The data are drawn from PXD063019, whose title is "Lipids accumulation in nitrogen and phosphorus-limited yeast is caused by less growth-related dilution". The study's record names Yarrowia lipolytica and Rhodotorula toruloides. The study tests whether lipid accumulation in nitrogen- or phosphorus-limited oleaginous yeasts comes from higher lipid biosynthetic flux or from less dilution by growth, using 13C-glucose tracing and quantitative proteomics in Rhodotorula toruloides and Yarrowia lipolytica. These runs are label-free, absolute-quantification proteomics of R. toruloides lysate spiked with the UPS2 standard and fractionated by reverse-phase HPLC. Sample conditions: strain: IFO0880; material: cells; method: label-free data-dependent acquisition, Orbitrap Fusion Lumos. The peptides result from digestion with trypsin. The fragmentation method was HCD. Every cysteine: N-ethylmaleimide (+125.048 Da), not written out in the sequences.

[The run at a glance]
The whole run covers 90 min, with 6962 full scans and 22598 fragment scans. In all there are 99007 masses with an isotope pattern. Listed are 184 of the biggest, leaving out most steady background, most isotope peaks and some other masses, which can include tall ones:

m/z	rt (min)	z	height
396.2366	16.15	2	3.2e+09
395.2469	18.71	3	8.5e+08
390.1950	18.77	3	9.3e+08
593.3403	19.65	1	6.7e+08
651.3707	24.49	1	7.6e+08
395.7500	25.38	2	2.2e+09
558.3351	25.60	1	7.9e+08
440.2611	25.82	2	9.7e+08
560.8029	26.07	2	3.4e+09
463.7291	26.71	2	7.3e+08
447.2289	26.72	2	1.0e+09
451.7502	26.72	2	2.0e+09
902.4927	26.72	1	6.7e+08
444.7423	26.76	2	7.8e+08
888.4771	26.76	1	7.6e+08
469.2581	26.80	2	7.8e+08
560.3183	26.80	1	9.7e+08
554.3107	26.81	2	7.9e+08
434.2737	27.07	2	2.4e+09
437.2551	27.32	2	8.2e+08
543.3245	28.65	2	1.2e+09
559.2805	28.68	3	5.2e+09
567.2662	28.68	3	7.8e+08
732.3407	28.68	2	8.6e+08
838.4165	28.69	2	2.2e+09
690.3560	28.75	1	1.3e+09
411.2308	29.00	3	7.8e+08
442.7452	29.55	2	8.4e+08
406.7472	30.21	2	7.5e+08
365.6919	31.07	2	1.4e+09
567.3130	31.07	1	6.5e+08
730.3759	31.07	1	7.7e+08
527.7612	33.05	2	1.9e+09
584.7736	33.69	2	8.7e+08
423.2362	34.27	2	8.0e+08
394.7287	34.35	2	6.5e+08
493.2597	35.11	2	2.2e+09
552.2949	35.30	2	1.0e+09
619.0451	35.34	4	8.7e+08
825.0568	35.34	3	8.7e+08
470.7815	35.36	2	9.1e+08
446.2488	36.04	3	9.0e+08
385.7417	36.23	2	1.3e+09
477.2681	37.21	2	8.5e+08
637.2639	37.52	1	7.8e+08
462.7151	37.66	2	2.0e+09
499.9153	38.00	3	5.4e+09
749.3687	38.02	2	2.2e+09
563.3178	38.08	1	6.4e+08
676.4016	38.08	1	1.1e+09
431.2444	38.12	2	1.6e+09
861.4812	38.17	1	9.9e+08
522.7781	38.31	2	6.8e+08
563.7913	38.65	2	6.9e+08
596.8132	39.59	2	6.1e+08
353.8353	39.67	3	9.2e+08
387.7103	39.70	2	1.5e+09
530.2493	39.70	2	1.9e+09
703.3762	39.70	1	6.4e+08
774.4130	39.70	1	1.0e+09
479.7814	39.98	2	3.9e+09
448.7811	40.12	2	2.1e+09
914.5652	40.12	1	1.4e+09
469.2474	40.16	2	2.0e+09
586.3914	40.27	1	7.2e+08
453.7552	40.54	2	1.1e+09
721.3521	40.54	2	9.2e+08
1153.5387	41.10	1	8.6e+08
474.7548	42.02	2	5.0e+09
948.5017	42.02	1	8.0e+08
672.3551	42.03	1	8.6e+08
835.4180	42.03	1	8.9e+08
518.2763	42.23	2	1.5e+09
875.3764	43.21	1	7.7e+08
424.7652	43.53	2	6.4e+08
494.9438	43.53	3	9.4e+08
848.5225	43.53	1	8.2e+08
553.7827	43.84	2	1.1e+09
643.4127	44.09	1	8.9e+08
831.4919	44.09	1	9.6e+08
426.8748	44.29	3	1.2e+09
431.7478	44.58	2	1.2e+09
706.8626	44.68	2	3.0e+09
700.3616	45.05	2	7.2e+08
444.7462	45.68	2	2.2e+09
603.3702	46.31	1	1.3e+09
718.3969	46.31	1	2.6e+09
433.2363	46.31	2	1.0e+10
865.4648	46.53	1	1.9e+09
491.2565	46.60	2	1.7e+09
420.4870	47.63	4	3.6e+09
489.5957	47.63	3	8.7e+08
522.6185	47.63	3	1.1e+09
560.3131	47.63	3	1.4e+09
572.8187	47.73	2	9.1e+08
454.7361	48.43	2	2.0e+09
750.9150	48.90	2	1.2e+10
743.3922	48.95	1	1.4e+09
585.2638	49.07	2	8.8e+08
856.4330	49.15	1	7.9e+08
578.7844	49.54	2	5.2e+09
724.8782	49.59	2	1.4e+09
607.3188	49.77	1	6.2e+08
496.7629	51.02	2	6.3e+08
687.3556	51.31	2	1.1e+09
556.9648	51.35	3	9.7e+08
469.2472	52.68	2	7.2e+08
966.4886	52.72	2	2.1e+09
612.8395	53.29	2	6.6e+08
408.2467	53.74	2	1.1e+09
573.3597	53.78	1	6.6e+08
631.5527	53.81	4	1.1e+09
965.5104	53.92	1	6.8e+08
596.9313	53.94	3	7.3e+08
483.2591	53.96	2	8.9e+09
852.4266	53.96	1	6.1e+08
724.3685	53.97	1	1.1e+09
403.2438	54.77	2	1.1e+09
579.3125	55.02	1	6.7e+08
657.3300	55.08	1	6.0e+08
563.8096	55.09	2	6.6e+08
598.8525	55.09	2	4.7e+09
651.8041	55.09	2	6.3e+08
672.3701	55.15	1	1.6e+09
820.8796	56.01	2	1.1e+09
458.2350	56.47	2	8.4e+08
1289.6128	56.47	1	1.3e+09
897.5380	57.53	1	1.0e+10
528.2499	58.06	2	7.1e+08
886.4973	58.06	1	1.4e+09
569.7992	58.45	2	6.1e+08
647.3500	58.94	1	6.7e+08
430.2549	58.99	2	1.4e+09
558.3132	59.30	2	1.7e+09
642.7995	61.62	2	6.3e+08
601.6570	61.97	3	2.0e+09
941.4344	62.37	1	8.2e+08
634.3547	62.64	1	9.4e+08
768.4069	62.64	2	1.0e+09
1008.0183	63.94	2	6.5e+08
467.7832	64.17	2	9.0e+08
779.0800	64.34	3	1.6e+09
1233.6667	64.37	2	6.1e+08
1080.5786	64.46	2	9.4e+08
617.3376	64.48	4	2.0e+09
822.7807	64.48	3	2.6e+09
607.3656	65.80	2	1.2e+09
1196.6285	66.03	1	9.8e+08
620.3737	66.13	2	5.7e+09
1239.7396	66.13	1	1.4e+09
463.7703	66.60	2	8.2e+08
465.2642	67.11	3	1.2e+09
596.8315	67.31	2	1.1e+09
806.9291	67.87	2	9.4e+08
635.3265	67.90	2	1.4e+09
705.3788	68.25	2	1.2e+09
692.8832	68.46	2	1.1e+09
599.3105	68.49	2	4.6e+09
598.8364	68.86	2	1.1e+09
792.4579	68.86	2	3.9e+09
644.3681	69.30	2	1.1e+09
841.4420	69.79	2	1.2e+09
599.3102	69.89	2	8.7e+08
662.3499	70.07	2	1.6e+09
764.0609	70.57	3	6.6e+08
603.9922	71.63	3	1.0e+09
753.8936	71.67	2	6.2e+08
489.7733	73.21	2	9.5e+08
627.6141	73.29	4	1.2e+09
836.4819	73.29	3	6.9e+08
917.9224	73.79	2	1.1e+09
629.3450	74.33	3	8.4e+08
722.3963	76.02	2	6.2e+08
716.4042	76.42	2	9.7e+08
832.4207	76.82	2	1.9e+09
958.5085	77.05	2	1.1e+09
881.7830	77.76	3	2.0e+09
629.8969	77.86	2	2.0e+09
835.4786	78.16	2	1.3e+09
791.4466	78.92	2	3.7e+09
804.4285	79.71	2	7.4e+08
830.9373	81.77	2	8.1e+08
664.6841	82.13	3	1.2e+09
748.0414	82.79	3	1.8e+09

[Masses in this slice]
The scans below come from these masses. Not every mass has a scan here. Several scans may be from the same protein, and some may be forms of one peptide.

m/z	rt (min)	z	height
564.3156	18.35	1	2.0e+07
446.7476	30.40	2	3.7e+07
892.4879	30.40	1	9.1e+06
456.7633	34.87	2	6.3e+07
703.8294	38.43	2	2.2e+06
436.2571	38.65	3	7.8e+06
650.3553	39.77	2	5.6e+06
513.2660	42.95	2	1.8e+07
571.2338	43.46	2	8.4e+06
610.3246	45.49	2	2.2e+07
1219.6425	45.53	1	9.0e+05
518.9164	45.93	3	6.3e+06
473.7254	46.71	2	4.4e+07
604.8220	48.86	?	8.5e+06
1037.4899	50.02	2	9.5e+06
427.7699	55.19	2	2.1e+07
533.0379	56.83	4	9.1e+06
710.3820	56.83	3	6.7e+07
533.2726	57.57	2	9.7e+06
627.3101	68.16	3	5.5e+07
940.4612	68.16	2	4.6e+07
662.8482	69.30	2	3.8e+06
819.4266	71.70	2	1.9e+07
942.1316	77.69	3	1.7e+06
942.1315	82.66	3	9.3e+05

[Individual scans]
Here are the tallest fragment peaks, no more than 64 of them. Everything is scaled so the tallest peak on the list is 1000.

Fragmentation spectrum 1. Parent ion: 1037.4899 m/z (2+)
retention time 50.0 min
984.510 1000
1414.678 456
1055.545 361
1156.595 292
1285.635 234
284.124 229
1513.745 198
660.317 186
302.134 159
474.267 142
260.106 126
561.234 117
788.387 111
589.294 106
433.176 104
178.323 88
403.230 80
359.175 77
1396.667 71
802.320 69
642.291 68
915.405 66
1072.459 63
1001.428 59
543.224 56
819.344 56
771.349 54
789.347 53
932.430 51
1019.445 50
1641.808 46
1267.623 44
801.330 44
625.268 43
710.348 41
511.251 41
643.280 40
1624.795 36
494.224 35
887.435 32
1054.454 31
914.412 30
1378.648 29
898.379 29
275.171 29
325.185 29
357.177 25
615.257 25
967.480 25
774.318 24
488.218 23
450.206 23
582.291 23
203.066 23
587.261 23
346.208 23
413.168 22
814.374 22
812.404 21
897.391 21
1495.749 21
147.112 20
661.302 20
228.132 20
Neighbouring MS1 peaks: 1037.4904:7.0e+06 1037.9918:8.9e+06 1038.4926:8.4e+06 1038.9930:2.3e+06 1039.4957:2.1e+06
Fragment ions: 147.112: y1 +K, 275.171: y2 +Q, 346.208: y3 +A, 403.230: y4 +G, 474.267: y5 +A, 589.294: y6 +D, 788.387: y8 +QA, 984.510: y10 +PV, 1055.545: y11 +A, 1156.595: y12 +T, 1285.635: y13 +E, 1513.745: y15 +VE, 1641.808: y16 +Q, 203.066: b2 +DS, 302.134: b3 +V, 433.176: b4 +M, 561.234: b5 +Q, 789.347: b7 +VE, 967.480: y10-NH3, 1267.623: y13-H2O, 1495.749: y15-H2O, 812.404: y16-H2O 2+, 284.124: b3-H2O, 543.224: b5-H2O, 642.291: b6-H2O, 643.280: b6-NH3, 1001.428: b9-H2O, 1072.459: b10-H2O, 228.132: internal QV, 260.106: internal MQ, 325.185: internal PVQ, 357.177: internal QVE, 359.175: internal VMQ, 488.218: internal MQVE, 511.251: internal PVQAD, 582.291: internal PVQADA
Proposed peptide: DSVMQVEETAPVQADAGAQK (firm, 99%)
From: tRNA (guanine(26)-N(2))-dimethyltransferase (FGENESH: predicted gene_15.164, A0A0K3CQN6)

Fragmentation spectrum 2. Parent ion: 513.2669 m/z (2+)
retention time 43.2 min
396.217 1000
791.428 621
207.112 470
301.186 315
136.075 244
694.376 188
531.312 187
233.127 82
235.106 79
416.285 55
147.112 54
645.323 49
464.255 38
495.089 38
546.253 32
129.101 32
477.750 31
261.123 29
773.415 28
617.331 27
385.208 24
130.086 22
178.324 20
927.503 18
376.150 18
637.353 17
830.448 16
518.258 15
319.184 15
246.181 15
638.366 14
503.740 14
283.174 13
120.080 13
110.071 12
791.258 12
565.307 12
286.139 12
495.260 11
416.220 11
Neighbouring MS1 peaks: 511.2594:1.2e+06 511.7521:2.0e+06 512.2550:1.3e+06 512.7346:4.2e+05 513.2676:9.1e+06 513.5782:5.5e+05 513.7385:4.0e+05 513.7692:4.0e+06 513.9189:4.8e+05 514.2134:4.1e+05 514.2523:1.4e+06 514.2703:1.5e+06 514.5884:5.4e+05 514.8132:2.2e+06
Fragment ions: 147.112: y1 +K, 246.181: y2 +V, 416.285: y4 +GL, 531.312: y5 +D, 694.376: y6 +Y, 791.428: y7 +P, 396.217: y7 2+, 477.750: y8 2+ +Y, 235.106: b2 +AY, 129.101: y1-H2O, 130.086: y1-NH3, 773.415: y7-H2O, 207.112: a2, 233.127: internal YP-CO, 261.123: internal YP, 286.139: internal DGL, 376.150: internal PYD, 385.208: internal DGLV, 546.253: internal PYDGL, 645.323: internal PYDGLV, 136.075: immonium Y
Proposed peptide: AYPYDGLVK (firm, 98%)
From: BY PROTMAP: gi|472588555|gb|EMS26027.1| NADH dehydrogenase (Ubiquinone) 1 beta subcomplex 8 [Rhodosporidium toruloides NP11] gi|647396344|emb|CDR38440.1| RHTO0S03e09538g1_1 [Rhodosporidium toruloides] (FGENESH: predicted gene_1.478, A0A0K3C7I1)

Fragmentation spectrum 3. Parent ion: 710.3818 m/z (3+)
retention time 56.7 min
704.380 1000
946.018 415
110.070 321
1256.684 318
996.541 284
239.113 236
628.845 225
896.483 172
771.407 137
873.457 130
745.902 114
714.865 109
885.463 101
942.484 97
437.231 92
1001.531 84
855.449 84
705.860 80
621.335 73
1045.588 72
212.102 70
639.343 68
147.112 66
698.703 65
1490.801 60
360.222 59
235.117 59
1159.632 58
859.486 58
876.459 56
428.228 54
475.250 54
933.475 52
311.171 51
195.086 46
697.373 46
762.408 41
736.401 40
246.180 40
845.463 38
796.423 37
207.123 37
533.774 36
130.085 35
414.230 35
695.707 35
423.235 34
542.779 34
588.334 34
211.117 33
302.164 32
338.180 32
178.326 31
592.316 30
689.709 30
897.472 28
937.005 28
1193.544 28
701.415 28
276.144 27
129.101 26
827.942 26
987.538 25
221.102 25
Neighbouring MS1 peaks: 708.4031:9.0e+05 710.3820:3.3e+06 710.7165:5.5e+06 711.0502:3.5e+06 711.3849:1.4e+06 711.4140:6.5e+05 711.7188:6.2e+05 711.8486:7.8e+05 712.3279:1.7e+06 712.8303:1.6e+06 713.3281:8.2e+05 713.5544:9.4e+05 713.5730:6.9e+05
Fragment ions: 147.112: y1 +K, 246.180: y2 +V, 360.222: y3 +N, 475.250: y4 +D, 588.334: y5 +L, 701.415: y6 +L, 859.486: y8 +SA, 1045.588: y10 +VS, 1159.632: y11 +N, 1256.684: y12 +P, 628.845: y12 2+, 697.373: y13 2+ +H, 1490.801: y14 +P, 745.902: y14 2+, 796.423: y15 2+ +T, 896.483: y17 2+ +SL, 946.018: y18 2+ +V, 996.541: y19 2+ +T, 239.113: b2 +HT, 338.180: b3 +V, 639.343: b6 +SLT, 736.401: b7 +P, 873.457: b8 +H, 437.231: b8 2+, 542.779: b10 2+ +PN, 592.316: b11 2+ +V, 714.865: b14 2+ +SSA, 771.407: b15 2+ +L, 827.942: b16 2+ +L, 885.463: b17 2+ +D, 942.484: b18 2+ +N, 129.101: y1-H2O, 130.085: y1-NH3, 937.005: y18-H2O 2+, 987.538: y19-H2O 2+, 221.102: b2-H2O, 621.335: b6-H2O, 311.171: b6-H2O 2+, 855.449: b8-H2O, 428.228: b8-H2O 2+, 533.774: b10-H2O 2+, 705.860: b14-H2O 2+, 762.408: b15-H2O 2+, 876.459: b17-H2O 2+, 933.475: b18-H2O 2+, 211.117: a2, 845.463: a8, 704.380: precursor-H2O 3+, 207.123: internal PH-CO, 212.102: internal PN, 235.117: internal PH, 110.070: immonium H
Proposed peptide: HTVSLTPHPNVSSALLDNVK (firm, 99%)
From: tRNA (guanine(26)-N(2))-dimethyltransferase (FGENESH: predicted gene_15.164, A0A0K3CQN6)

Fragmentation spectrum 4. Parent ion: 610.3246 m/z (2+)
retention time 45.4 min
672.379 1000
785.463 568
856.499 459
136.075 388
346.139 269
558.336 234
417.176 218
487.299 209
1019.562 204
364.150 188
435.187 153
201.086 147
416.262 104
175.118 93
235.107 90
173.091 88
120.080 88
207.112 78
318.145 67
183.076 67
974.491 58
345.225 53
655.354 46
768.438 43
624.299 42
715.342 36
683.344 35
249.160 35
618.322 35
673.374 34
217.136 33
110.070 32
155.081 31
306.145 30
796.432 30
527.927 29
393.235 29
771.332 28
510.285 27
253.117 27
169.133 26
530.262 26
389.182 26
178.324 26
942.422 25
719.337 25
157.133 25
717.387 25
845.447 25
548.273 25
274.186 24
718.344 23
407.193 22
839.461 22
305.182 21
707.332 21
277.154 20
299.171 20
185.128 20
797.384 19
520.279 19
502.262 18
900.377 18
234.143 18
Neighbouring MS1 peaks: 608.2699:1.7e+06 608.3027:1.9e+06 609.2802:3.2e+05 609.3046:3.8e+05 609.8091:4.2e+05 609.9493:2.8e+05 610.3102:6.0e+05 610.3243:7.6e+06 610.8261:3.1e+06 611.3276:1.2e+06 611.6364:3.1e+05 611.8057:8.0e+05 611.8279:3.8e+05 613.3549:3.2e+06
Fragment ions: 175.118: y1 +R, 274.186: y2 +V, 345.225: y3 +A, 416.262: y4 +A, 487.299: y5 +A, 558.336: y6 +A, 672.379: y7 +N, 785.463: y8 +I, 393.235: y8 2+, 856.499: y9 +A, 1019.562: y10 +Y, 510.285: y10 2+, 201.086: b2 +EA, 364.150: b3 +Y, 435.187: b4 +A, 548.273: b5 +I, 655.354: y7-NH3, 768.438: y8-NH3, 183.076: b2-H2O, 346.139: b3-H2O, 417.176: b4-H2O, 530.262: b5-H2O, 715.342: b7-H2O, 173.091: a2, 407.193: a4, 520.279: a5, 157.133: internal AI-CO, 185.128: internal AI, 207.112: internal AY-CO, 235.107: internal AY, 299.171: internal AIN, 306.145: internal AYA, 136.075: immonium Y
Proposed peptide: EAYAINAAAAVR (firm, 99%)
From: Vacuolar proton pump subunit B (RHTO0S_20e00298g, A0A061BL90)

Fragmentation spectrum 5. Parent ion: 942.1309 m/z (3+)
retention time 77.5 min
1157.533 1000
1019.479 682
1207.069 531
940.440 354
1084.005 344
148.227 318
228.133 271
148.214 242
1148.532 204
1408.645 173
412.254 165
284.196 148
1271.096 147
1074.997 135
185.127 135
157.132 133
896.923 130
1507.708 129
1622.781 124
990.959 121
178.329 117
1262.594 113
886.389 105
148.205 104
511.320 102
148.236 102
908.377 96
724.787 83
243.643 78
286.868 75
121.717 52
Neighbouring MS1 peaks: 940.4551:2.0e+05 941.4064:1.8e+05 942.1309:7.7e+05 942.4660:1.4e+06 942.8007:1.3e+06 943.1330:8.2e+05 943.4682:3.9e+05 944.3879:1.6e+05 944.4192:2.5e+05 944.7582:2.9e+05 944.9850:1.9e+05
Fragment ions: 886.389: y8, 1408.645: y13, 1507.708: y14 +V, 896.923: y17 2+ +GID, 940.440: y18 2+ +S, 990.959: y19 2+ +T, 1019.479: y20 2+ +G, 1084.005: y21 2+ +E, 1157.533: y22 2+ +F, 1207.069: y23 2+ +V, 1271.096: y24 2+ +Q, 185.127: b2 +AI, 284.196: b3 +V, 412.254: b4 +Q, 511.320: b5 +V, 1074.997: y21-H2O 2+, 1148.532: y22-H2O 2+, 1262.594: y24-NH3 2+, 157.132: a2, 228.133: internal VQ
Proposed peptide: AIVQVFEGTSGIDVNATHVEFTGSSMK (good, 90%)
From: Vacuolar proton pump subunit B (RHTO0S_20e00298g, A0A061BL90)

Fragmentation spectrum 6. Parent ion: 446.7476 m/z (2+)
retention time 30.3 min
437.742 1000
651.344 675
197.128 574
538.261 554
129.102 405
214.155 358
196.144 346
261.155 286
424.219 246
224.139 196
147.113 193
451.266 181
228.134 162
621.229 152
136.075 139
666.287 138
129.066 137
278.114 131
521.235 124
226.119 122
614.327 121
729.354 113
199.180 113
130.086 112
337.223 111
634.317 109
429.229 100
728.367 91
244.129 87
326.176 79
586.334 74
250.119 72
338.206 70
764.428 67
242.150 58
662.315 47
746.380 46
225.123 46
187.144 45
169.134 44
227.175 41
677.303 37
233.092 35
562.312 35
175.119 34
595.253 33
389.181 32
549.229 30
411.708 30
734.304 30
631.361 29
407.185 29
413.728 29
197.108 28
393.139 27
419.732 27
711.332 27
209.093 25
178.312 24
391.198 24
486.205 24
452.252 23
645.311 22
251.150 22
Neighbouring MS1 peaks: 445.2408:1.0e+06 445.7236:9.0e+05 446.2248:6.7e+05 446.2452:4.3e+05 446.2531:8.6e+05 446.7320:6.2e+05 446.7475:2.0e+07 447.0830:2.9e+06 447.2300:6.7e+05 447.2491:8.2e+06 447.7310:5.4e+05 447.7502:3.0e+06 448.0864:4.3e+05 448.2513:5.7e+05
Fragment ions: 147.113: y1 +K, 261.155: y2 +N, 424.219: y3 +Y, 538.261: y4 +N, 651.344: y5 +L, 326.176: y5 2+, 764.428: y6 +I, 242.150: b2 +QI, 746.380: b6, 129.102: y1-H2O, 130.086: y1-NH3, 244.129: y2-NH3, 521.235: y4-NH3, 634.317: y5-NH3, 224.139: b2-H2O, 225.123: b2-NH3, 337.223: b3-H2O, 338.206: b3-NH3, 451.266: b4-H2O, 452.252: b4-NH3, 614.327: b5-H2O, 728.367: b6-H2O, 729.354: b6-NH3, 214.155: a2, 437.742: precursor-H2O 2+, 199.180: internal IL-CO, 227.175: internal IL, 228.134: internal LN, 250.119: internal NY-CO, 278.114: internal NY, 391.198: internal LNY, 136.075: immonium Y
Proposed peptide: QILNYNK (firm, 99%)
From: DNA-directed RNA polymerase II subunit RPB3 (FGENESH: predicted gene_8.433, A0A0K3CJ91)

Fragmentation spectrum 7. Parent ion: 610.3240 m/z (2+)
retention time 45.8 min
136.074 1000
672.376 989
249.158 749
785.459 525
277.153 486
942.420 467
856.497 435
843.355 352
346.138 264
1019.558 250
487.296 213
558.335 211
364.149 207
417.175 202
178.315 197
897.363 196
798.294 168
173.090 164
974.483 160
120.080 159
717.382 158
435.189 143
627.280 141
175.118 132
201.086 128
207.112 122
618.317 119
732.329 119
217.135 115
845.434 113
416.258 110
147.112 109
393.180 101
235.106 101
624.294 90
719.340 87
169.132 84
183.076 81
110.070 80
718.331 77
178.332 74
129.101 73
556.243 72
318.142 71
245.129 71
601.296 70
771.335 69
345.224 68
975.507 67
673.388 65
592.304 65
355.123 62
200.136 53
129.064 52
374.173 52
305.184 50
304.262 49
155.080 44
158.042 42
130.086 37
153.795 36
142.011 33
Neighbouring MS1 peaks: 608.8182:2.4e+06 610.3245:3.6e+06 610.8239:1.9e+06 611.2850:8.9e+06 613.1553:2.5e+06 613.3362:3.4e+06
The same precursor as scan 4 and at about the same time. The peaks in common include scan 4's y3, y4, y5, y6, y7, y8, y9 and y10.
Fragment ions: 175.118: y1 +R, 345.224: y3 +AV, 416.258: y4 +A, 487.296: y5 +A, 558.335: y6 +A, 672.376: y7 +N, 785.459: y8 +I, 856.497: y9 +A, 1019.558: y10 +Y, 201.086: b2 +EA, 364.149: b3 +Y, 435.189: b4 +A, 183.076: b2-H2O, 346.138: b3-H2O, 417.175: b4-H2O, 173.090: a2, 207.112: internal AY-CO, 235.106: internal AY, 136.074: immonium Y
Proposed peptide: EAYAINAAAAVR (firm, 99%)
From: Vacuolar proton pump subunit B (RHTO0S_20e00298g, A0A061BL90)

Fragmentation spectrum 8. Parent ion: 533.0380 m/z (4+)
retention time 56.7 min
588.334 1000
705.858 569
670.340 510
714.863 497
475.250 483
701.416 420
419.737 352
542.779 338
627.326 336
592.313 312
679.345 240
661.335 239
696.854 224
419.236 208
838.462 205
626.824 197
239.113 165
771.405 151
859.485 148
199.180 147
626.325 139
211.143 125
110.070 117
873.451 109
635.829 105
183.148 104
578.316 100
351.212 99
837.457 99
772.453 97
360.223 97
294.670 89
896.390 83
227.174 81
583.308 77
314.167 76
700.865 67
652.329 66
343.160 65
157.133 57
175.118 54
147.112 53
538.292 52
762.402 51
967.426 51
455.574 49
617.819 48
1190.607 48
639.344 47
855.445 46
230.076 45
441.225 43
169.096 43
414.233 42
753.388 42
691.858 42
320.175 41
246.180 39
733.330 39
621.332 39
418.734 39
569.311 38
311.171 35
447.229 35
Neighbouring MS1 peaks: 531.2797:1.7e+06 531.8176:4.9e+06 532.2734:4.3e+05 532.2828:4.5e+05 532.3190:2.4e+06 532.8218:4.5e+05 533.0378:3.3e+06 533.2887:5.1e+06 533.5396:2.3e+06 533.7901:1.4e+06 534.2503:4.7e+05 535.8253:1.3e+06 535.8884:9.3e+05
The same neutral mass as scan 3, in a different charge state and at about the same time. Shared peaks include scan 3's b15 2+, y1, y2, y3, y4, y5, y6 and y8.
Fragment ions: 147.112: y1 +K, 246.180: y2 +V, 360.223: y3 +N, 475.250: y4 +D, 588.334: y5 +L, 294.670: y5 2+, 701.416: y6 +L, 351.212: y6 2+, 772.453: y7 +A, 859.485: y8 +S, 239.113: b2 +HT, 538.292: b5 +VSL, 639.344: b6 +T, 320.175: b6 2+, 873.451: b8 +PH, 542.779: b10 2+ +PN, 592.313: b11 2+ +V, 635.829: b12 2+ +S, 679.345: b13 2+ +S, 714.863: b14 2+ +A, 771.405: b15 2+ +L, 621.332: b6-H2O, 311.171: b6-H2O 2+, 855.445: b8-H2O, 583.308: b11-H2O 2+, 626.824: b12-H2O 2+, 670.340: b13-H2O 2+, 705.858: b14-H2O 2+, 762.402: b15-H2O 2+, 199.180: internal LL-CO, 227.174: internal LL, 230.076: internal DN, 343.160: internal LDN, 110.070: immonium H
Proposed peptide: HTVSLTPHPNVSSALLDNVK (firm, 99%)
From: tRNA (guanine(26)-N(2))-dimethyltransferase (FGENESH: predicted gene_15.164, A0A0K3CQN6)

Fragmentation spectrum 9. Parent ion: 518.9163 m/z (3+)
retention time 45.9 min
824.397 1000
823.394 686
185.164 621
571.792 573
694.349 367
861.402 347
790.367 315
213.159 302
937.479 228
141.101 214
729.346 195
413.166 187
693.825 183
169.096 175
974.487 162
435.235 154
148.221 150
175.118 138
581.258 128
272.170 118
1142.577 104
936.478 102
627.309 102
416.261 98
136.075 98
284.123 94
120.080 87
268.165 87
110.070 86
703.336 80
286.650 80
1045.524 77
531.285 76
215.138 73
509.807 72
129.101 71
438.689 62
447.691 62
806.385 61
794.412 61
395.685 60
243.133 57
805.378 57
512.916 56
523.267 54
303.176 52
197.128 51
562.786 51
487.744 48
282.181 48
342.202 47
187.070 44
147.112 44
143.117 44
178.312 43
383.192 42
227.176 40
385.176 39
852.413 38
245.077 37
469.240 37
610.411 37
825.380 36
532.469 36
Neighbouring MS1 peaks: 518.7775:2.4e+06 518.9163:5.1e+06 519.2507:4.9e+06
Fragment ions: 175.118: y1 +R, 272.170: y2 +P, 435.235: y3 +Y, 286.650: y4 2+ +H, 703.336: y5 +M, 790.367: y6 +S, 395.685: y6 2+, 861.402: y7 +A, 974.487: y8 +L, 487.744: y8 2+, 1045.524: y9 +A, 523.267: y9 2+, 1142.577: y10 +P, 571.792: y10 2+, 693.825: y12 2+ +DE, 729.346: y13 2+ +A, 169.096: b2 +PA, 284.123: b3 +D, 413.166: b4 +E, 581.258: b6 +PA, 694.349: b7 +L, 852.413: b9 +AS, 562.786: y10-H2O 2+, 627.309: y11-H2O 2+, 141.101: a2, 512.916: precursor-H2O 3+, 187.070: internal AD, 245.077: internal DE, 282.181: internal PAL, 110.070: immonium H, 136.075: immonium Y
Proposed peptide: PADEPALASMHYPR (firm, 99%)
From: BY PROTMAP: gi|472588555|gb|EMS26027.1| NADH dehydrogenase (Ubiquinone) 1 beta subcomplex 8 [Rhodosporidium toruloides NP11] gi|647396344|emb|CDR38440.1| RHTO0S03e09538g1_1 [Rhodosporidium toruloides] (FGENESH: predicted gene_1.478, A0A0K3C7I1)

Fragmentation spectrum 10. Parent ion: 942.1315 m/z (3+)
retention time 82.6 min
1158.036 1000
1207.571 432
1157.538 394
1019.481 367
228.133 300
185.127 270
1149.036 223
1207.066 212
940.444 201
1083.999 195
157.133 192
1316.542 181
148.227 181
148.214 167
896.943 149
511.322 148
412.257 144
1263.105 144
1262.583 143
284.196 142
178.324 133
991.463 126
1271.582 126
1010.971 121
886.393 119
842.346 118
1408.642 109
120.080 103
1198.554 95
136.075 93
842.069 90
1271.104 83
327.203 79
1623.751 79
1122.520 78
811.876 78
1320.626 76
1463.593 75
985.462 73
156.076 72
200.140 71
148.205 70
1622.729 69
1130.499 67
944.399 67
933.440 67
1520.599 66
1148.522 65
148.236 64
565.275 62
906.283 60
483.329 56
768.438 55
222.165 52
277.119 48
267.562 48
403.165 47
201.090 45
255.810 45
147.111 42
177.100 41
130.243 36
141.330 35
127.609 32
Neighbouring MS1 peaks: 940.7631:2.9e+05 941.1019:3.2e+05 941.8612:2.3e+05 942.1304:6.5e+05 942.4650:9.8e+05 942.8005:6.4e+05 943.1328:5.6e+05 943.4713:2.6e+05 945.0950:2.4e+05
Same precursor as scan 5, but 5 min later. Recurring here: scan 5's y8, y13, y18 2+, y20 2+, y21 2+, y22 2+, y23 2+ and y24 2+.
Fragment ions: 147.111: y1 +K, 886.393: y8, 985.462: y9 +V, 1122.520: y10 +H, 1408.642: y13 +NAT, 1622.729: y15 +DV, 811.876: y15 2+, 940.444: y18 2+ +SGI, 1019.481: y20 2+ +GT, 1083.999: y21 2+ +E, 1157.538: y22 2+ +F, 1207.066: y23 2+ +V, 1271.104: y24 2+ +Q, 1320.626: y25 2+ +V, 185.127: b2 +AI, 284.196: b3 +V, 412.257: b4 +Q, 511.322: b5 +V, 1010.971: y20-NH3 2+, 1148.522: y22-H2O 2+, 1149.036: y22-NH3 2+, 1198.554: y23-NH3 2+, 1262.583: y24-NH3 2+, 157.133: a2, 483.329: a5, 200.140: internal VQ-CO, 228.133: internal VQ, 277.119: internal FE, 327.203: internal VQV, 120.080: immonium F, 1158.036: y22 2+ 13C, 1207.571: y23 2+ 13C
Proposed peptide: AIVQVFEGTSGIDVNATHVEFTGSSMK (firm, 99%)
From: Vacuolar proton pump subunit B (RHTO0S_20e00298g, A0A061BL90)

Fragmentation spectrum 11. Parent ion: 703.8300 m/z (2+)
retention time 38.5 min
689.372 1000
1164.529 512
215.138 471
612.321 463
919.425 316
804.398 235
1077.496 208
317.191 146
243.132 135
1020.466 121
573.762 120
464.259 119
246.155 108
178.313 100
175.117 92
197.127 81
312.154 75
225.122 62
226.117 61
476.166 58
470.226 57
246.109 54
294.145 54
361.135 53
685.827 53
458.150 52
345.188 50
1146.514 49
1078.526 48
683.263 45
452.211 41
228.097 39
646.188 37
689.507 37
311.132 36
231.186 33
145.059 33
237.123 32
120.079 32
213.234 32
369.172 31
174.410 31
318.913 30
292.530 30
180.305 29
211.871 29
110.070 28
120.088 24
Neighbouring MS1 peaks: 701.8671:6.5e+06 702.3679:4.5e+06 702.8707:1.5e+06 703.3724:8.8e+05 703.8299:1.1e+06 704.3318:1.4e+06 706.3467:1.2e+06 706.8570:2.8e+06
Fragment ions: 175.117: y1 +R, 246.155: y2 +A, 317.191: y3 +A, 464.259: y4 +F, 689.372: y6 +PQ, 345.188: y6 2+, 804.398: y7 +D, 919.425: y8 +D, 1020.466: y9 +T, 1077.496: y10 +G, 1164.529: y11 +S, 243.132: b2 +EL, 1146.514: y11-H2O, 573.762: y11-H2O 2+, 225.122: b2-H2O, 312.154: b3-H2O, 369.172: b4-H2O, 470.226: b5-H2O, 215.138: a2, 145.059: internal SG, 226.117: internal PQ, 228.097: internal SGT-H2O, 246.109: internal SGT, 361.135: internal SGTD, 120.079: immonium F
Proposed peptide: ELSGTDDPQFAAR (firm, 99%)
From: BY PROTMAP: gi|472588555|gb|EMS26027.1| NADH dehydrogenase (Ubiquinone) 1 beta subcomplex 8 [Rhodosporidium toruloides NP11] gi|647396344|emb|CDR38440.1| RHTO0S03e09538g1_1 [Rhodosporidium toruloides] (FGENESH: predicted gene_1.478, A0A0K3C7I1)

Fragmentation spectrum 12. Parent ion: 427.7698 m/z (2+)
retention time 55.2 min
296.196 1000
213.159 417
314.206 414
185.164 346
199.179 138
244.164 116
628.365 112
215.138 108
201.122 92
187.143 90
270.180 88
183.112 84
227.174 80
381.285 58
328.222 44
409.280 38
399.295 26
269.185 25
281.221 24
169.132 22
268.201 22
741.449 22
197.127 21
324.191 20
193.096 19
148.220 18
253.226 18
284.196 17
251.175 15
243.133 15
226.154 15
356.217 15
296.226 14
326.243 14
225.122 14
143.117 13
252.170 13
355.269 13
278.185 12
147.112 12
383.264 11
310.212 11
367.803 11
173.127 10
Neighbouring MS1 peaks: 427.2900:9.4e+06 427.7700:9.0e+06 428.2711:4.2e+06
Fragment ions: 147.112: y1 +K, 244.164: y2 +P, 628.365: y6, 741.449: y7 +L, 227.174: b2 +LL, 284.196: b3 +G, 226.154: y2-H2O, 199.179: a2
Proposed peptide: LLGIVDPK (good, 90%)
From: Phospho-2-dehydro-3-deoxyheptonate aldolase (FGENESH: predicted gene_7.397, A0A0K3CLR7)

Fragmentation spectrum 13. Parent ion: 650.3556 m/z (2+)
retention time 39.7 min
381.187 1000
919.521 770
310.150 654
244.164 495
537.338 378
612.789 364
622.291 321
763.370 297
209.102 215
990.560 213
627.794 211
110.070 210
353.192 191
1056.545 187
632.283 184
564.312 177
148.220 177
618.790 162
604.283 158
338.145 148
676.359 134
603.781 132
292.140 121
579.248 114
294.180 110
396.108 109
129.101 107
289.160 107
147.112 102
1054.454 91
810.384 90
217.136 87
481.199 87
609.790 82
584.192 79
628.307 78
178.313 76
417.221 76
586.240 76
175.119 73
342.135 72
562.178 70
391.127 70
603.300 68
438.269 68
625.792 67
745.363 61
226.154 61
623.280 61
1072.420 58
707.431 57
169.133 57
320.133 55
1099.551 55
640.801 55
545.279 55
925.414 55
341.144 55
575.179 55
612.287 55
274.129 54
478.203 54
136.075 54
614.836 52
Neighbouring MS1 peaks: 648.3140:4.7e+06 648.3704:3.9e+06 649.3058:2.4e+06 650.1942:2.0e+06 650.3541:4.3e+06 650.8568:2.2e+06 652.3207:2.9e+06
Fragment ions: 147.112: y1 +K, 244.164: y2 +P, 537.338: y5 +PPV, 919.521: y9, 990.560: y10 +A, 564.312: y11 2+ +H, 614.836: y12 2+ +T, 310.150: b3 +ATH, 381.187: b4 +A, 763.370: b8, 1056.545: b11 +PPV, 129.101: y1-H2O, 226.154: y2-H2O, 292.140: b3-H2O, 632.283: b7-H2O, 745.363: b8-H2O, 353.192: a4, 209.102: internal HA, 294.180: internal PPV, 341.144: internal APDG, 110.070: immonium H
Proposed peptide: ATHAPDGLPPVPK (firm, 99%)
From: BY PROTMAP: gi|472588555|gb|EMS26027.1| NADH dehydrogenase (Ubiquinone) 1 beta subcomplex 8 [Rhodosporidium toruloides NP11] gi|647396344|emb|CDR38440.1| RHTO0S03e09538g1_1 [Rhodosporidium toruloides] (FGENESH: predicted gene_1.478, A0A0K3C7I1)

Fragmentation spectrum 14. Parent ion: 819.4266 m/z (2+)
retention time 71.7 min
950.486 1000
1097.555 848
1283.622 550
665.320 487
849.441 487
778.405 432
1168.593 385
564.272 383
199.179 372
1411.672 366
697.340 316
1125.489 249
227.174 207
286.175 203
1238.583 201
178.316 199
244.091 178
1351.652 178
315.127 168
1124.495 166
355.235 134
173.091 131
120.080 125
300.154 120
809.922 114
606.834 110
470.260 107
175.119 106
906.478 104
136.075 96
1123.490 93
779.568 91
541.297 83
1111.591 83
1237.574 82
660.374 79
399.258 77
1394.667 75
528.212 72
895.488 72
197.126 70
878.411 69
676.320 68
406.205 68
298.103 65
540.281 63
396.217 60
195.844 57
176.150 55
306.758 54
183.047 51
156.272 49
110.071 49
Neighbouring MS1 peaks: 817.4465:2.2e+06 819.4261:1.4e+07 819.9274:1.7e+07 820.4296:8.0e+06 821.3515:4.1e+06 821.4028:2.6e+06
Fragment ions: 175.119: y1 +R, 406.205: y4 +GSS, 564.272: y6 +GT, 665.320: y7 +T, 778.405: y8 +L, 849.441: y9 +A, 950.486: y10 +T, 1097.555: y11 +F, 1168.593: y12 +A, 1283.622: y13 +D, 1411.672: y14 +Q, 227.174: b2 +LI, 355.235: b3 +Q, 470.260: b4 +D, 541.297: b5 +A, 540.281: y11-H2O 2+, 697.340: y14-H2O 2+, 199.179: a2, 173.091: internal TA, 244.091: internal QD, 286.175: internal TAL, 315.127: internal QDA, 120.080: immonium F
Proposed peptide: LIQDAFTALTGTGSSR (firm, 99%)
From: Small ribosomal subunit protein mS23 (FGENESH: predicted gene_2.537, A0A0K3CA25)

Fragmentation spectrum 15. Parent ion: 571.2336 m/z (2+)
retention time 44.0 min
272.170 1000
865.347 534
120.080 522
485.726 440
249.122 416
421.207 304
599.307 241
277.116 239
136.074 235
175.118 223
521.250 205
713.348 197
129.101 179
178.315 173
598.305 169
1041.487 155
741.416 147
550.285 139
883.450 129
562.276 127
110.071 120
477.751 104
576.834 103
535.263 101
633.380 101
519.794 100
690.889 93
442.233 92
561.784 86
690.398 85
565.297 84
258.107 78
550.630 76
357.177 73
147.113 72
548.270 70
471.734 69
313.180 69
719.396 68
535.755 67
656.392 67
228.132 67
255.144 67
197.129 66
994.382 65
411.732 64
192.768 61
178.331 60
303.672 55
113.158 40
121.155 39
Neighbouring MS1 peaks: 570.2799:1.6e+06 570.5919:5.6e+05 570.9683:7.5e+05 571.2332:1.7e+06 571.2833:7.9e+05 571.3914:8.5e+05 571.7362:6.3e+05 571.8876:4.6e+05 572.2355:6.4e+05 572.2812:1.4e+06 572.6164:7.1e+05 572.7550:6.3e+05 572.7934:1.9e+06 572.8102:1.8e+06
Fragment ions: 175.118: y1 +R, 272.170: y2 +P, 865.347: y6, 994.382: y7 +E, 277.116: b2 +FE, 255.144: y2-NH3, 249.122: a2, 120.080: immonium F, 136.074: immonium Y
Proposed peptide: FESYCDPR (tentative, 55%); or something else (tentative, 45%)
From: Phospho-2-dehydro-3-deoxyheptonate aldolase (FGENESH: predicted gene_7.397, A0A0K3CLR7), if the peptide is right

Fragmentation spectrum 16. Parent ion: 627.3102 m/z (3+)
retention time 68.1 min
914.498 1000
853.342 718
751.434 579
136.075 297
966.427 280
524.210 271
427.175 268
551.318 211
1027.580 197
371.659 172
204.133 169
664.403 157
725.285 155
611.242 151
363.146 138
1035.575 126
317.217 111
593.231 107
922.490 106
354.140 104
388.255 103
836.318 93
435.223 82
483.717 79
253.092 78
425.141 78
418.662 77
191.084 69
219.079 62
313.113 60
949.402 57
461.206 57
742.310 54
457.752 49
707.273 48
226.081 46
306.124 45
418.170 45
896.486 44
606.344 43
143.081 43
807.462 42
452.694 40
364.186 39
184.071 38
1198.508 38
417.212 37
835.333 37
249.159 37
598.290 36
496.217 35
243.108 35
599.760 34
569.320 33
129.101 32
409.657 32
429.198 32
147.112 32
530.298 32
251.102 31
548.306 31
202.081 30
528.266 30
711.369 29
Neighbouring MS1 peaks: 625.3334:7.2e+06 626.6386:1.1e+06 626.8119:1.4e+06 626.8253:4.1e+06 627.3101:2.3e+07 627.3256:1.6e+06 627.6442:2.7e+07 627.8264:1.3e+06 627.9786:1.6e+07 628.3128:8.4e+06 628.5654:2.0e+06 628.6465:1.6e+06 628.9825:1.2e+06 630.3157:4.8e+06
Fragment ions: 147.112: y1 +K, 204.133: y2 +G, 317.217: y3 +I, 388.255: y4 +A, 551.318: y5 +Y, 664.403: y6 +L, 751.434: y7 +S, 914.498: y8 +Y, 457.752: y8 2+, 1027.580: y9 +L, 253.092: b2 +DH, 425.141: b4 +GD, 524.210: b5 +V, 611.242: b6 +S, 306.124: b6 2+, 725.285: b7 +N, 363.146: b7 2+, 853.342: b8 +Q, 427.175: b8 2+, 966.427: b9 +L, 483.717: b9 2+, 129.101: y1-H2O, 896.486: y8-H2O, 569.320: y10-H2O 2+, 593.231: b6-H2O, 707.273: b7-H2O, 354.140: b7-H2O 2+, 835.333: b8-H2O, 836.318: b8-NH3, 418.170: b8-H2O 2+, 418.662: b8-NH3 2+, 949.402: b9-NH3, 1198.508: b11-H2O, 599.760: b11-H2O 2+, 496.217: a5, 184.071: internal SN-H2O, 202.081: internal SN, 243.108: internal NQ, 251.102: internal YS, 364.186: internal LYS, 435.223: internal SLYA, 136.075: immonium Y
Proposed peptide: DHGDVSNQLYSLYAIGK (firm, 99%)
From: Vacuolar proton pump subunit B (RHTO0S_20e00298g, A0A061BL90)

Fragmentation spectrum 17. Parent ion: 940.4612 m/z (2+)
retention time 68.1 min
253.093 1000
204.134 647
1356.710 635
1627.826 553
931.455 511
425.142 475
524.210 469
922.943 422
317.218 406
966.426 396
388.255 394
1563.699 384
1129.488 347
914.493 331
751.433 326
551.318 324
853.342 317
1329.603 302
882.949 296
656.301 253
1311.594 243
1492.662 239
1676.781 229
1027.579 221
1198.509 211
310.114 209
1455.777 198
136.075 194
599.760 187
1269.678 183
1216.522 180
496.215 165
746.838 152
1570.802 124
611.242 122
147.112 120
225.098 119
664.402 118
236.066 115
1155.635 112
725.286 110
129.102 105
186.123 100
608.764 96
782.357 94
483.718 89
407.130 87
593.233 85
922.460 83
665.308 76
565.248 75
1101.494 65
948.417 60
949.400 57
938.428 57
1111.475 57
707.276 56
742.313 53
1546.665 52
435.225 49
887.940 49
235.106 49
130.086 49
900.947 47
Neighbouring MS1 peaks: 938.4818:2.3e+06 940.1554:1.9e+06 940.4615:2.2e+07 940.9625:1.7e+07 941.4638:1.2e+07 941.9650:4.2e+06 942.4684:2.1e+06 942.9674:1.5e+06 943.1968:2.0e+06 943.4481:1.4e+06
The same neutral mass as scan 16, in a different charge state and at about the same time. Shared peaks include scan 16's y2, y3, y4, y5, y6, y7, y8 and y9.
Fragment ions: 147.112: y1 +K, 204.134: y2 +G, 317.218: y3 +I, 388.255: y4 +A, 551.318: y5 +Y, 664.402: y6 +L, 751.433: y7 +S, 914.493: y8 +Y, 1027.579: y9 +L, 1155.635: y10 +Q, 1269.678: y11 +N, 1356.710: y12 +S, 1455.777: y13 +V, 1570.802: y14 +D, 1627.826: y15 +G, 882.949: y16 2+ +H, 253.093: b2 +DH, 310.114: b3 +G, 425.142: b4 +D, 524.210: b5 +V, 611.242: b6 +S, 725.286: b7 +N, 853.342: b8 +Q, 966.426: b9 +L, 483.718: b9 2+, 1129.488: b10 +Y, 565.248: b10 2+, 1216.522: b11 +S, 608.764: b11 2+, 1329.603: b12 +L, 665.308: b12 2+, 1492.662: b13 +Y, 746.838: b13 2+, 1563.699: b14 +A, 782.357: b14 2+, 1676.781: b15 +I, 129.102: y1-H2O, 130.086: y1-NH3, 186.123: y2-H2O, 407.130: b4-H2O, 593.233: b6-H2O, 707.276: b7-H2O, 948.417: b9-H2O, 949.400: b9-NH3, 1111.475: b10-H2O, 1198.509: b11-H2O, 599.760: b11-H2O 2+, 1311.594: b12-H2O, 656.301: b12-H2O 2+, 1546.665: b14-NH3, 225.098: a2, 496.215: a5, 938.428: a9, 1101.494: a10, 931.455: precursor-H2O 2+, 235.106: internal YA, 435.225: internal SLYA, 136.075: immonium Y
Proposed peptide: DHGDVSNQLYSLYAIGK (firm, 99%)
From: Vacuolar proton pump subunit B (RHTO0S_20e00298g, A0A061BL90)

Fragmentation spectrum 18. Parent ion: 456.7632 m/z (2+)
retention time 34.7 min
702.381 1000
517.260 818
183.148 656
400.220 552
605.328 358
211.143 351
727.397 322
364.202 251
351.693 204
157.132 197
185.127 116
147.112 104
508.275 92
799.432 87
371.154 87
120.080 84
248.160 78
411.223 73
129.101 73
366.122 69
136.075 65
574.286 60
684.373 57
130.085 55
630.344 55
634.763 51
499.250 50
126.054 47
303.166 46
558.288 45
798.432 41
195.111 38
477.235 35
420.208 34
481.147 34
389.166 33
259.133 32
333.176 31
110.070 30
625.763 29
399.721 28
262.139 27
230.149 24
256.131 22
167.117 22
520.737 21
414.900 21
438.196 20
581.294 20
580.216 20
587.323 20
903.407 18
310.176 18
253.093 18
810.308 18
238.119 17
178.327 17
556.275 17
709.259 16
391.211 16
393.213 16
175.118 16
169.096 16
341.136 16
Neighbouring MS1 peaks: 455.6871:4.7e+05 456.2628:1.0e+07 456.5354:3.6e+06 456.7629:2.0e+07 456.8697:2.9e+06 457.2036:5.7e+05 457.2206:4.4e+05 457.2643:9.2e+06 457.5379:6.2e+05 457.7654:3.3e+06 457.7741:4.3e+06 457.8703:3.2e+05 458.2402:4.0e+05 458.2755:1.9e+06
Fragment ions: 147.112: y1 +K, 310.176: y2 +Y, 411.223: y3 +T, 508.275: y4 +P, 605.328: y5 +P, 303.166: y5 2+, 702.381: y6 +P, 351.693: y6 2+, 799.432: y7 +P, 400.220: y7 2+, 211.143: b2 +LP, 129.101: y1-H2O, 130.085: y1-NH3, 393.213: y3-H2O, 587.323: y5-H2O, 684.373: y6-H2O, 391.211: y7-H2O 2+, 183.148: a2, 167.117: internal PP-CO, 195.111: internal PP, 556.275: internal PPPTY, 136.075: immonium Y
Proposed peptide: LPPPPTYK (firm, 99%)
From: tRNA (guanine(26)-N(2))-dimethyltransferase (FGENESH: predicted gene_15.164, A0A0K3CQN6)
Looks chimeric with: IAPLPSADK (2+), giving 185.127: b2, 262.139: y2, 333.176: y3, 420.208: y4, 517.260: y5, 630.344: y6, 727.397: y7, 798.432: y8

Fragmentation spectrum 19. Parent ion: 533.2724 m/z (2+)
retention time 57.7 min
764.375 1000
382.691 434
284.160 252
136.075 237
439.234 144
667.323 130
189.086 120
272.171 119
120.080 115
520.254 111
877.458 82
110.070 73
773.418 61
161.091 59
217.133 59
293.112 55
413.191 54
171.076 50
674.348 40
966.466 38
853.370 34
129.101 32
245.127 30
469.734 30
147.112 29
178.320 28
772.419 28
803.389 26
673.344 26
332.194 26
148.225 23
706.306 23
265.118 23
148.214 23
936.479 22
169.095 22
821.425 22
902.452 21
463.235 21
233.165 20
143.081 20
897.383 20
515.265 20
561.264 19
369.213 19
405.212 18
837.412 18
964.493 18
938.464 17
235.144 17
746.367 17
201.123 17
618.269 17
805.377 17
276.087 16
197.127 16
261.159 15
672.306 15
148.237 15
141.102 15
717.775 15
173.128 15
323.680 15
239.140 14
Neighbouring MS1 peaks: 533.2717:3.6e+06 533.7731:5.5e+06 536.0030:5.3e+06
Fragment ions: 147.112: y1 +K, 332.194: y4 +GGA, 463.235: y5 +M, 520.254: y6 +G, 667.323: y7 +F, 764.375: y8 +P, 382.691: y8 2+, 877.458: y9 +L, 439.234: y9 2+, 964.493: y10 +S, 189.086: b2 +TS, 129.101: y1-H2O, 201.123: y2-NH3, 171.076: b2-H2O, 284.160: b3-H2O, 161.091: a2, 217.133: internal PF-CO, 245.127: internal PF, 120.080: immonium F
Proposed peptide: TSLPFGMGGAK (firm, 99%)
From: Arf GTPase activating protein (AAT19DRAFT_12444, A0A2T0AG95)

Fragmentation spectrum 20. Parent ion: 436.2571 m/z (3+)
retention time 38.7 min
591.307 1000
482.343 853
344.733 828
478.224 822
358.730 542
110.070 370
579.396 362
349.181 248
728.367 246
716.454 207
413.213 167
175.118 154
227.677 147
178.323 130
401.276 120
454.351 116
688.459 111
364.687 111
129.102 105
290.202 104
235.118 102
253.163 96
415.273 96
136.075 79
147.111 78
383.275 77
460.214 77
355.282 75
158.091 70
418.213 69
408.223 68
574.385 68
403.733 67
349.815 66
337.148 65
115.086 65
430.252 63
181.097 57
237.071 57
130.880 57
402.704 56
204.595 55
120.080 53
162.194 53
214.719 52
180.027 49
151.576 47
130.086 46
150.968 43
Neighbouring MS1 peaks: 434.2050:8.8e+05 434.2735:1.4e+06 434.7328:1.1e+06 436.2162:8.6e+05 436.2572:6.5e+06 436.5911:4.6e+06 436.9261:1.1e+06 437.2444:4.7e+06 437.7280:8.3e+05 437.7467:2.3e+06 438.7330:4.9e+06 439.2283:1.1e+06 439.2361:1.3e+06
Fragment ions: 175.118: y1 +R, 349.181: y3 +SS, 478.224: y4 +E, 591.307: y5 +L, 728.367: y6 +H, 364.687: y6 2+, 413.213: y7 2+ +P, 383.275: b3 +IRL, 482.343: b4 +V, 579.396: b5 +P, 290.202: b5 2+, 716.454: b6 +H, 358.730: b6 2+, 415.273: b7 2+ +L, 158.091: y1-NH3, 460.214: y4-H2O, 253.163: b2-NH3, 355.282: a3, 454.351: a4, 688.459: a6, 430.252: precursor-H2O 3+, 235.118: internal PH, 110.070: immonium H
Proposed peptide: IRLVPHLESSR (firm, 99%)
From: BY PROTMAP: gi|342319914|gb|EGU11859.1| Membrane protein [Rhodotorula glutinis ATCC 204091] (FGENESH: predicted gene_2.211, A0A0K3CDC5)

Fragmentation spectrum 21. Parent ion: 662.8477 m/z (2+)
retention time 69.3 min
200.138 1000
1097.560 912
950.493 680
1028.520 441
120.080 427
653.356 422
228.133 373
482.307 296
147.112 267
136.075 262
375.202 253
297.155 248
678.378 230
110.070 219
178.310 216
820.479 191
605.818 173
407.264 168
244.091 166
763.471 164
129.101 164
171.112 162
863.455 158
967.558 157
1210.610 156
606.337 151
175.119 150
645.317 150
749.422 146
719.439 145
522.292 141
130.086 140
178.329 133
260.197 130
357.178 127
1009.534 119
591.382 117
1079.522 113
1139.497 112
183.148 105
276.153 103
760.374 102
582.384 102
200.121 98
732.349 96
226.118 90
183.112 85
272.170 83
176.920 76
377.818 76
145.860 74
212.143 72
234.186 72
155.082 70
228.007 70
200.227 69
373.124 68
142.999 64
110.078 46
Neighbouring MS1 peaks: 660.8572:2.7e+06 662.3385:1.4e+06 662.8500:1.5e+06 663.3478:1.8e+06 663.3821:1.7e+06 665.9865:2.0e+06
Fragment ions: 147.112: y1 +K, 276.153: y2 +E, 522.292: y4 +FV, 678.378: y6 +GV, 749.422: y7 +A, 863.455: y8 +N, 950.493: y9 +S, 1097.560: y10 +F, 605.818: y11 2+ +L, 228.133: b2 +NL, 375.202: b3 +F, 129.101: y1-H2O, 130.086: y1-NH3, 200.138: a2, 120.080: immonium F
Proposed peptide: NLFSNAGVFVEK (firm, 99%)
From: Urea carboxylase (AAT19DRAFT_9326, A0A2T0A1U7)

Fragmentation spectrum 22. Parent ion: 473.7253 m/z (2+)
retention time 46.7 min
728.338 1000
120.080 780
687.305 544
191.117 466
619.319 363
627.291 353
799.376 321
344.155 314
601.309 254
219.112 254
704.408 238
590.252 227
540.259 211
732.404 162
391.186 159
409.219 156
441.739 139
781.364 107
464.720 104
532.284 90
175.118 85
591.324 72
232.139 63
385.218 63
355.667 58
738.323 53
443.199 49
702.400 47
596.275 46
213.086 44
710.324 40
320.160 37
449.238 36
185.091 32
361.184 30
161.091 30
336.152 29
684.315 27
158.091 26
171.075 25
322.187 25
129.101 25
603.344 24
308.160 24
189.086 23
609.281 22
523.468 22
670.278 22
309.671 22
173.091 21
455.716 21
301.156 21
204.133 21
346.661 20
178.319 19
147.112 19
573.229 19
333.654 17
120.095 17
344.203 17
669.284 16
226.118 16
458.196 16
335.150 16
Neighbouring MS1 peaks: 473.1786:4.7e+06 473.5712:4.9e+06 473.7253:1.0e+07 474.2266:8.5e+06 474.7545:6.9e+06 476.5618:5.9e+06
Fragment ions: 175.118: y1 +R, 322.187: y2 +F, 409.219: y3 +S, 540.259: y4 +M, 627.291: y5 +S, 728.338: y6 +T, 799.376: y7 +A, 219.112: b2 +FA, 320.160: b3 +T, 158.091: y1-NH3, 609.281: y5-H2O, 710.324: y6-H2O, 355.667: y6-H2O 2+, 781.364: y7-H2O, 391.186: y7-H2O 2+, 191.117: a2, 464.720: precursor-H2O 2+, 161.091: internal TS-CO, 171.075: internal TS-H2O, 173.091: internal AT, 189.086: internal TS, 120.080: immonium F
Proposed peptide: FATSMSFR (firm, 99%)
From: Proteophosphoglycan ppg4 (FGENESH: predicted gene_6.415, A0A0K3CGD1)

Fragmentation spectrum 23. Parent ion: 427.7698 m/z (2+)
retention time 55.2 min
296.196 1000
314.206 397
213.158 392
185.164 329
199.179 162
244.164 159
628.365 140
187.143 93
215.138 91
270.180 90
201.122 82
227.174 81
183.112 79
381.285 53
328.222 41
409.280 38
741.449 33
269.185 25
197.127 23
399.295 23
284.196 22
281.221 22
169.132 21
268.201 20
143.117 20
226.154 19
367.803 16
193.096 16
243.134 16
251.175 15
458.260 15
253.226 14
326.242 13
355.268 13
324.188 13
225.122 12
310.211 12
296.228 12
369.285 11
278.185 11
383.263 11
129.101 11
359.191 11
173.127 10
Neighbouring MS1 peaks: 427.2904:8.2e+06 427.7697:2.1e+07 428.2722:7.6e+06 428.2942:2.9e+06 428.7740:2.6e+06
Same precursor as scan 12 and at about the same time. The peaks in common include scan 12's b2, b3, y2, y6 and y7.
Fragment ions: 244.164: y2 +PK, 359.191: y3 +D, 458.260: y4 +V, 628.365: y6 +GI, 741.449: y7 +L, 227.174: b2 +LL, 284.196: b3 +G, 129.101: y1-H2O, 226.154: y2-H2O, 199.179: a2
Proposed peptide: LLGIVDPK (firm, 99%)
From: Phospho-2-dehydro-3-deoxyheptonate aldolase (FGENESH: predicted gene_7.397, A0A0K3CLR7)

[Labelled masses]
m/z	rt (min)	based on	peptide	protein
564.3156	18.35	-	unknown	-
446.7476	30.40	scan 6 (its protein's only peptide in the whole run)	QILNYNK	DNA-directed RNA polymerase II subunit RPB3 (A0A0K3CJ91) (rests on one peptide)
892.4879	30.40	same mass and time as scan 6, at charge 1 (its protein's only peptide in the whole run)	QILNYNK	DNA-directed RNA polymerase II subunit RPB3 (A0A0K3CJ91) (rests on one peptide)
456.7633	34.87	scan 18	LPPPPTYK	tRNA (guanine(26)-N(2))-dimethyltransferase (A0A0K3CQN6)
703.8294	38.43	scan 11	ELSGTDDPQFAAR	BY PROTMAP: gi|472588555|gb|EMS26027.1| NADH dehydrogenase (Ubiquinone) 1 beta subcomplex 8 [Rhodosporidium toruloides NP11] gi|647396344|emb|CDR38440.1| RHTO0S03e09538g1_1 [Rhodosporidium toruloides] (A0A0K3C7I1)
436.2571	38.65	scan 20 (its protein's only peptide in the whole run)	IRLVPHLESSR	BY PROTMAP: gi|342319914|gb|EGU11859.1| Membrane protein [Rhodotorula glutinis ATCC 204091] (A0A0K3CDC5) (rests on one peptide)
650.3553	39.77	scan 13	ATHAPDGLPPVPK	BY PROTMAP: gi|472588555|gb|EMS26027.1| NADH dehydrogenase (Ubiquinone) 1 beta subcomplex 8 [Rhodosporidium toruloides NP11] gi|647396344|emb|CDR38440.1| RHTO0S03e09538g1_1 [Rhodosporidium toruloides] (A0A0K3C7I1)
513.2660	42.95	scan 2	AYPYDGLVK	BY PROTMAP: gi|472588555|gb|EMS26027.1| NADH dehydrogenase (Ubiquinone) 1 beta subcomplex 8 [Rhodosporidium toruloides NP11] gi|647396344|emb|CDR38440.1| RHTO0S03e09538g1_1 [Rhodosporidium toruloides] (A0A0K3C7I1)
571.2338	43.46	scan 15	FESYCDPR (uncertain)	Phospho-2-dehydro-3-deoxyheptonate aldolase (A0A0K3CLR7), if the peptide is right
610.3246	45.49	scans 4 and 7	EAYAINAAAAVR	Vacuolar proton pump subunit B (A0A061BL90)
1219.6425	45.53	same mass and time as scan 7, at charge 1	EAYAINAAAAVR	Vacuolar proton pump subunit B (A0A061BL90)
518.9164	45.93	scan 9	PADEPALASMHYPR	BY PROTMAP: gi|472588555|gb|EMS26027.1| NADH dehydrogenase (Ubiquinone) 1 beta subcomplex 8 [Rhodosporidium toruloides NP11] gi|647396344|emb|CDR38440.1| RHTO0S03e09538g1_1 [Rhodosporidium toruloides] (A0A0K3C7I1)
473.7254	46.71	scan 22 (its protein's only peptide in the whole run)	FATSMSFR	Proteophosphoglycan ppg4 (A0A0K3CGD1) (rests on one peptide)
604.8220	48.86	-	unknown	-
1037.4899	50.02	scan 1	DSVMQVEETAPVQADAGAQK	tRNA (guanine(26)-N(2))-dimethyltransferase (A0A0K3CQN6)
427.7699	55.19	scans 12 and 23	LLGIVDPK	Phospho-2-dehydro-3-deoxyheptonate aldolase (A0A0K3CLR7)
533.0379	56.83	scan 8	HTVSLTPHPNVSSALLDNVK	tRNA (guanine(26)-N(2))-dimethyltransferase (A0A0K3CQN6)
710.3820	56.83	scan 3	HTVSLTPHPNVSSALLDNVK	tRNA (guanine(26)-N(2))-dimethyltransferase (A0A0K3CQN6)
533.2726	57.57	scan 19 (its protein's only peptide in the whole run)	TSLPFGMGGAK	Arf GTPase activating protein (A0A2T0AG95) (rests on one peptide)
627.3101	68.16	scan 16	DHGDVSNQLYSLYAIGK	Vacuolar proton pump subunit B (A0A061BL90)
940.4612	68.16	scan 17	DHGDVSNQLYSLYAIGK	Vacuolar proton pump subunit B (A0A061BL90)
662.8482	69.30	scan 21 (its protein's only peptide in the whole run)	NLFSNAGVFVEK	Urea carboxylase (A0A2T0A1U7) (rests on one peptide)
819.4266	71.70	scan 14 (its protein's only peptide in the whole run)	LIQDAFTALTGTGSSR	Small ribosomal subunit protein mS23 (A0A0K3CA25) (rests on one peptide)
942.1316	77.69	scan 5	AIVQVFEGTSGIDVNATHVEFTGSSMK	Vacuolar proton pump subunit B (A0A061BL90)
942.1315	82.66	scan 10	AIVQVFEGTSGIDVNATHVEFTGSSMK	Vacuolar proton pump subunit B (A0A061BL90)

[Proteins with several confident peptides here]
- Scans 1, 3, 8 and 18: 3 peptides of tRNA (guanine(26)-N(2))-dimethyltransferase (FGENESH: predicted gene_15.164, A0A0K3CQN6). These scans cover residues 14-33, 171-178 and 600-619 of its 644 residues.
- Scans 2, 9, 11 and 13: 4 peptides of BY PROTMAP: gi|472588555|gb|EMS26027.1| NADH dehydrogenase (Ubiquinone) 1 beta subcomplex 8 [Rhodosporidium toruloides NP11] gi|647396344|emb|CDR38440.1| RHTO0S03e09538g1_1 [Rhodosporidium toruloides] (FGENESH: predicted gene_1.478, A0A0K3C7I1). These scans cover residues 19-31, 42-55 and 135-156 of its 165 residues.
- Scans 4, 5, 7, 10, 16 and 17: 3 peptides of Vacuolar proton pump subunit B (RHTO0S_20e00298g, A0A061BL90). These scans cover residues 12-23, 80-106 and 411-427 of its 517 residues.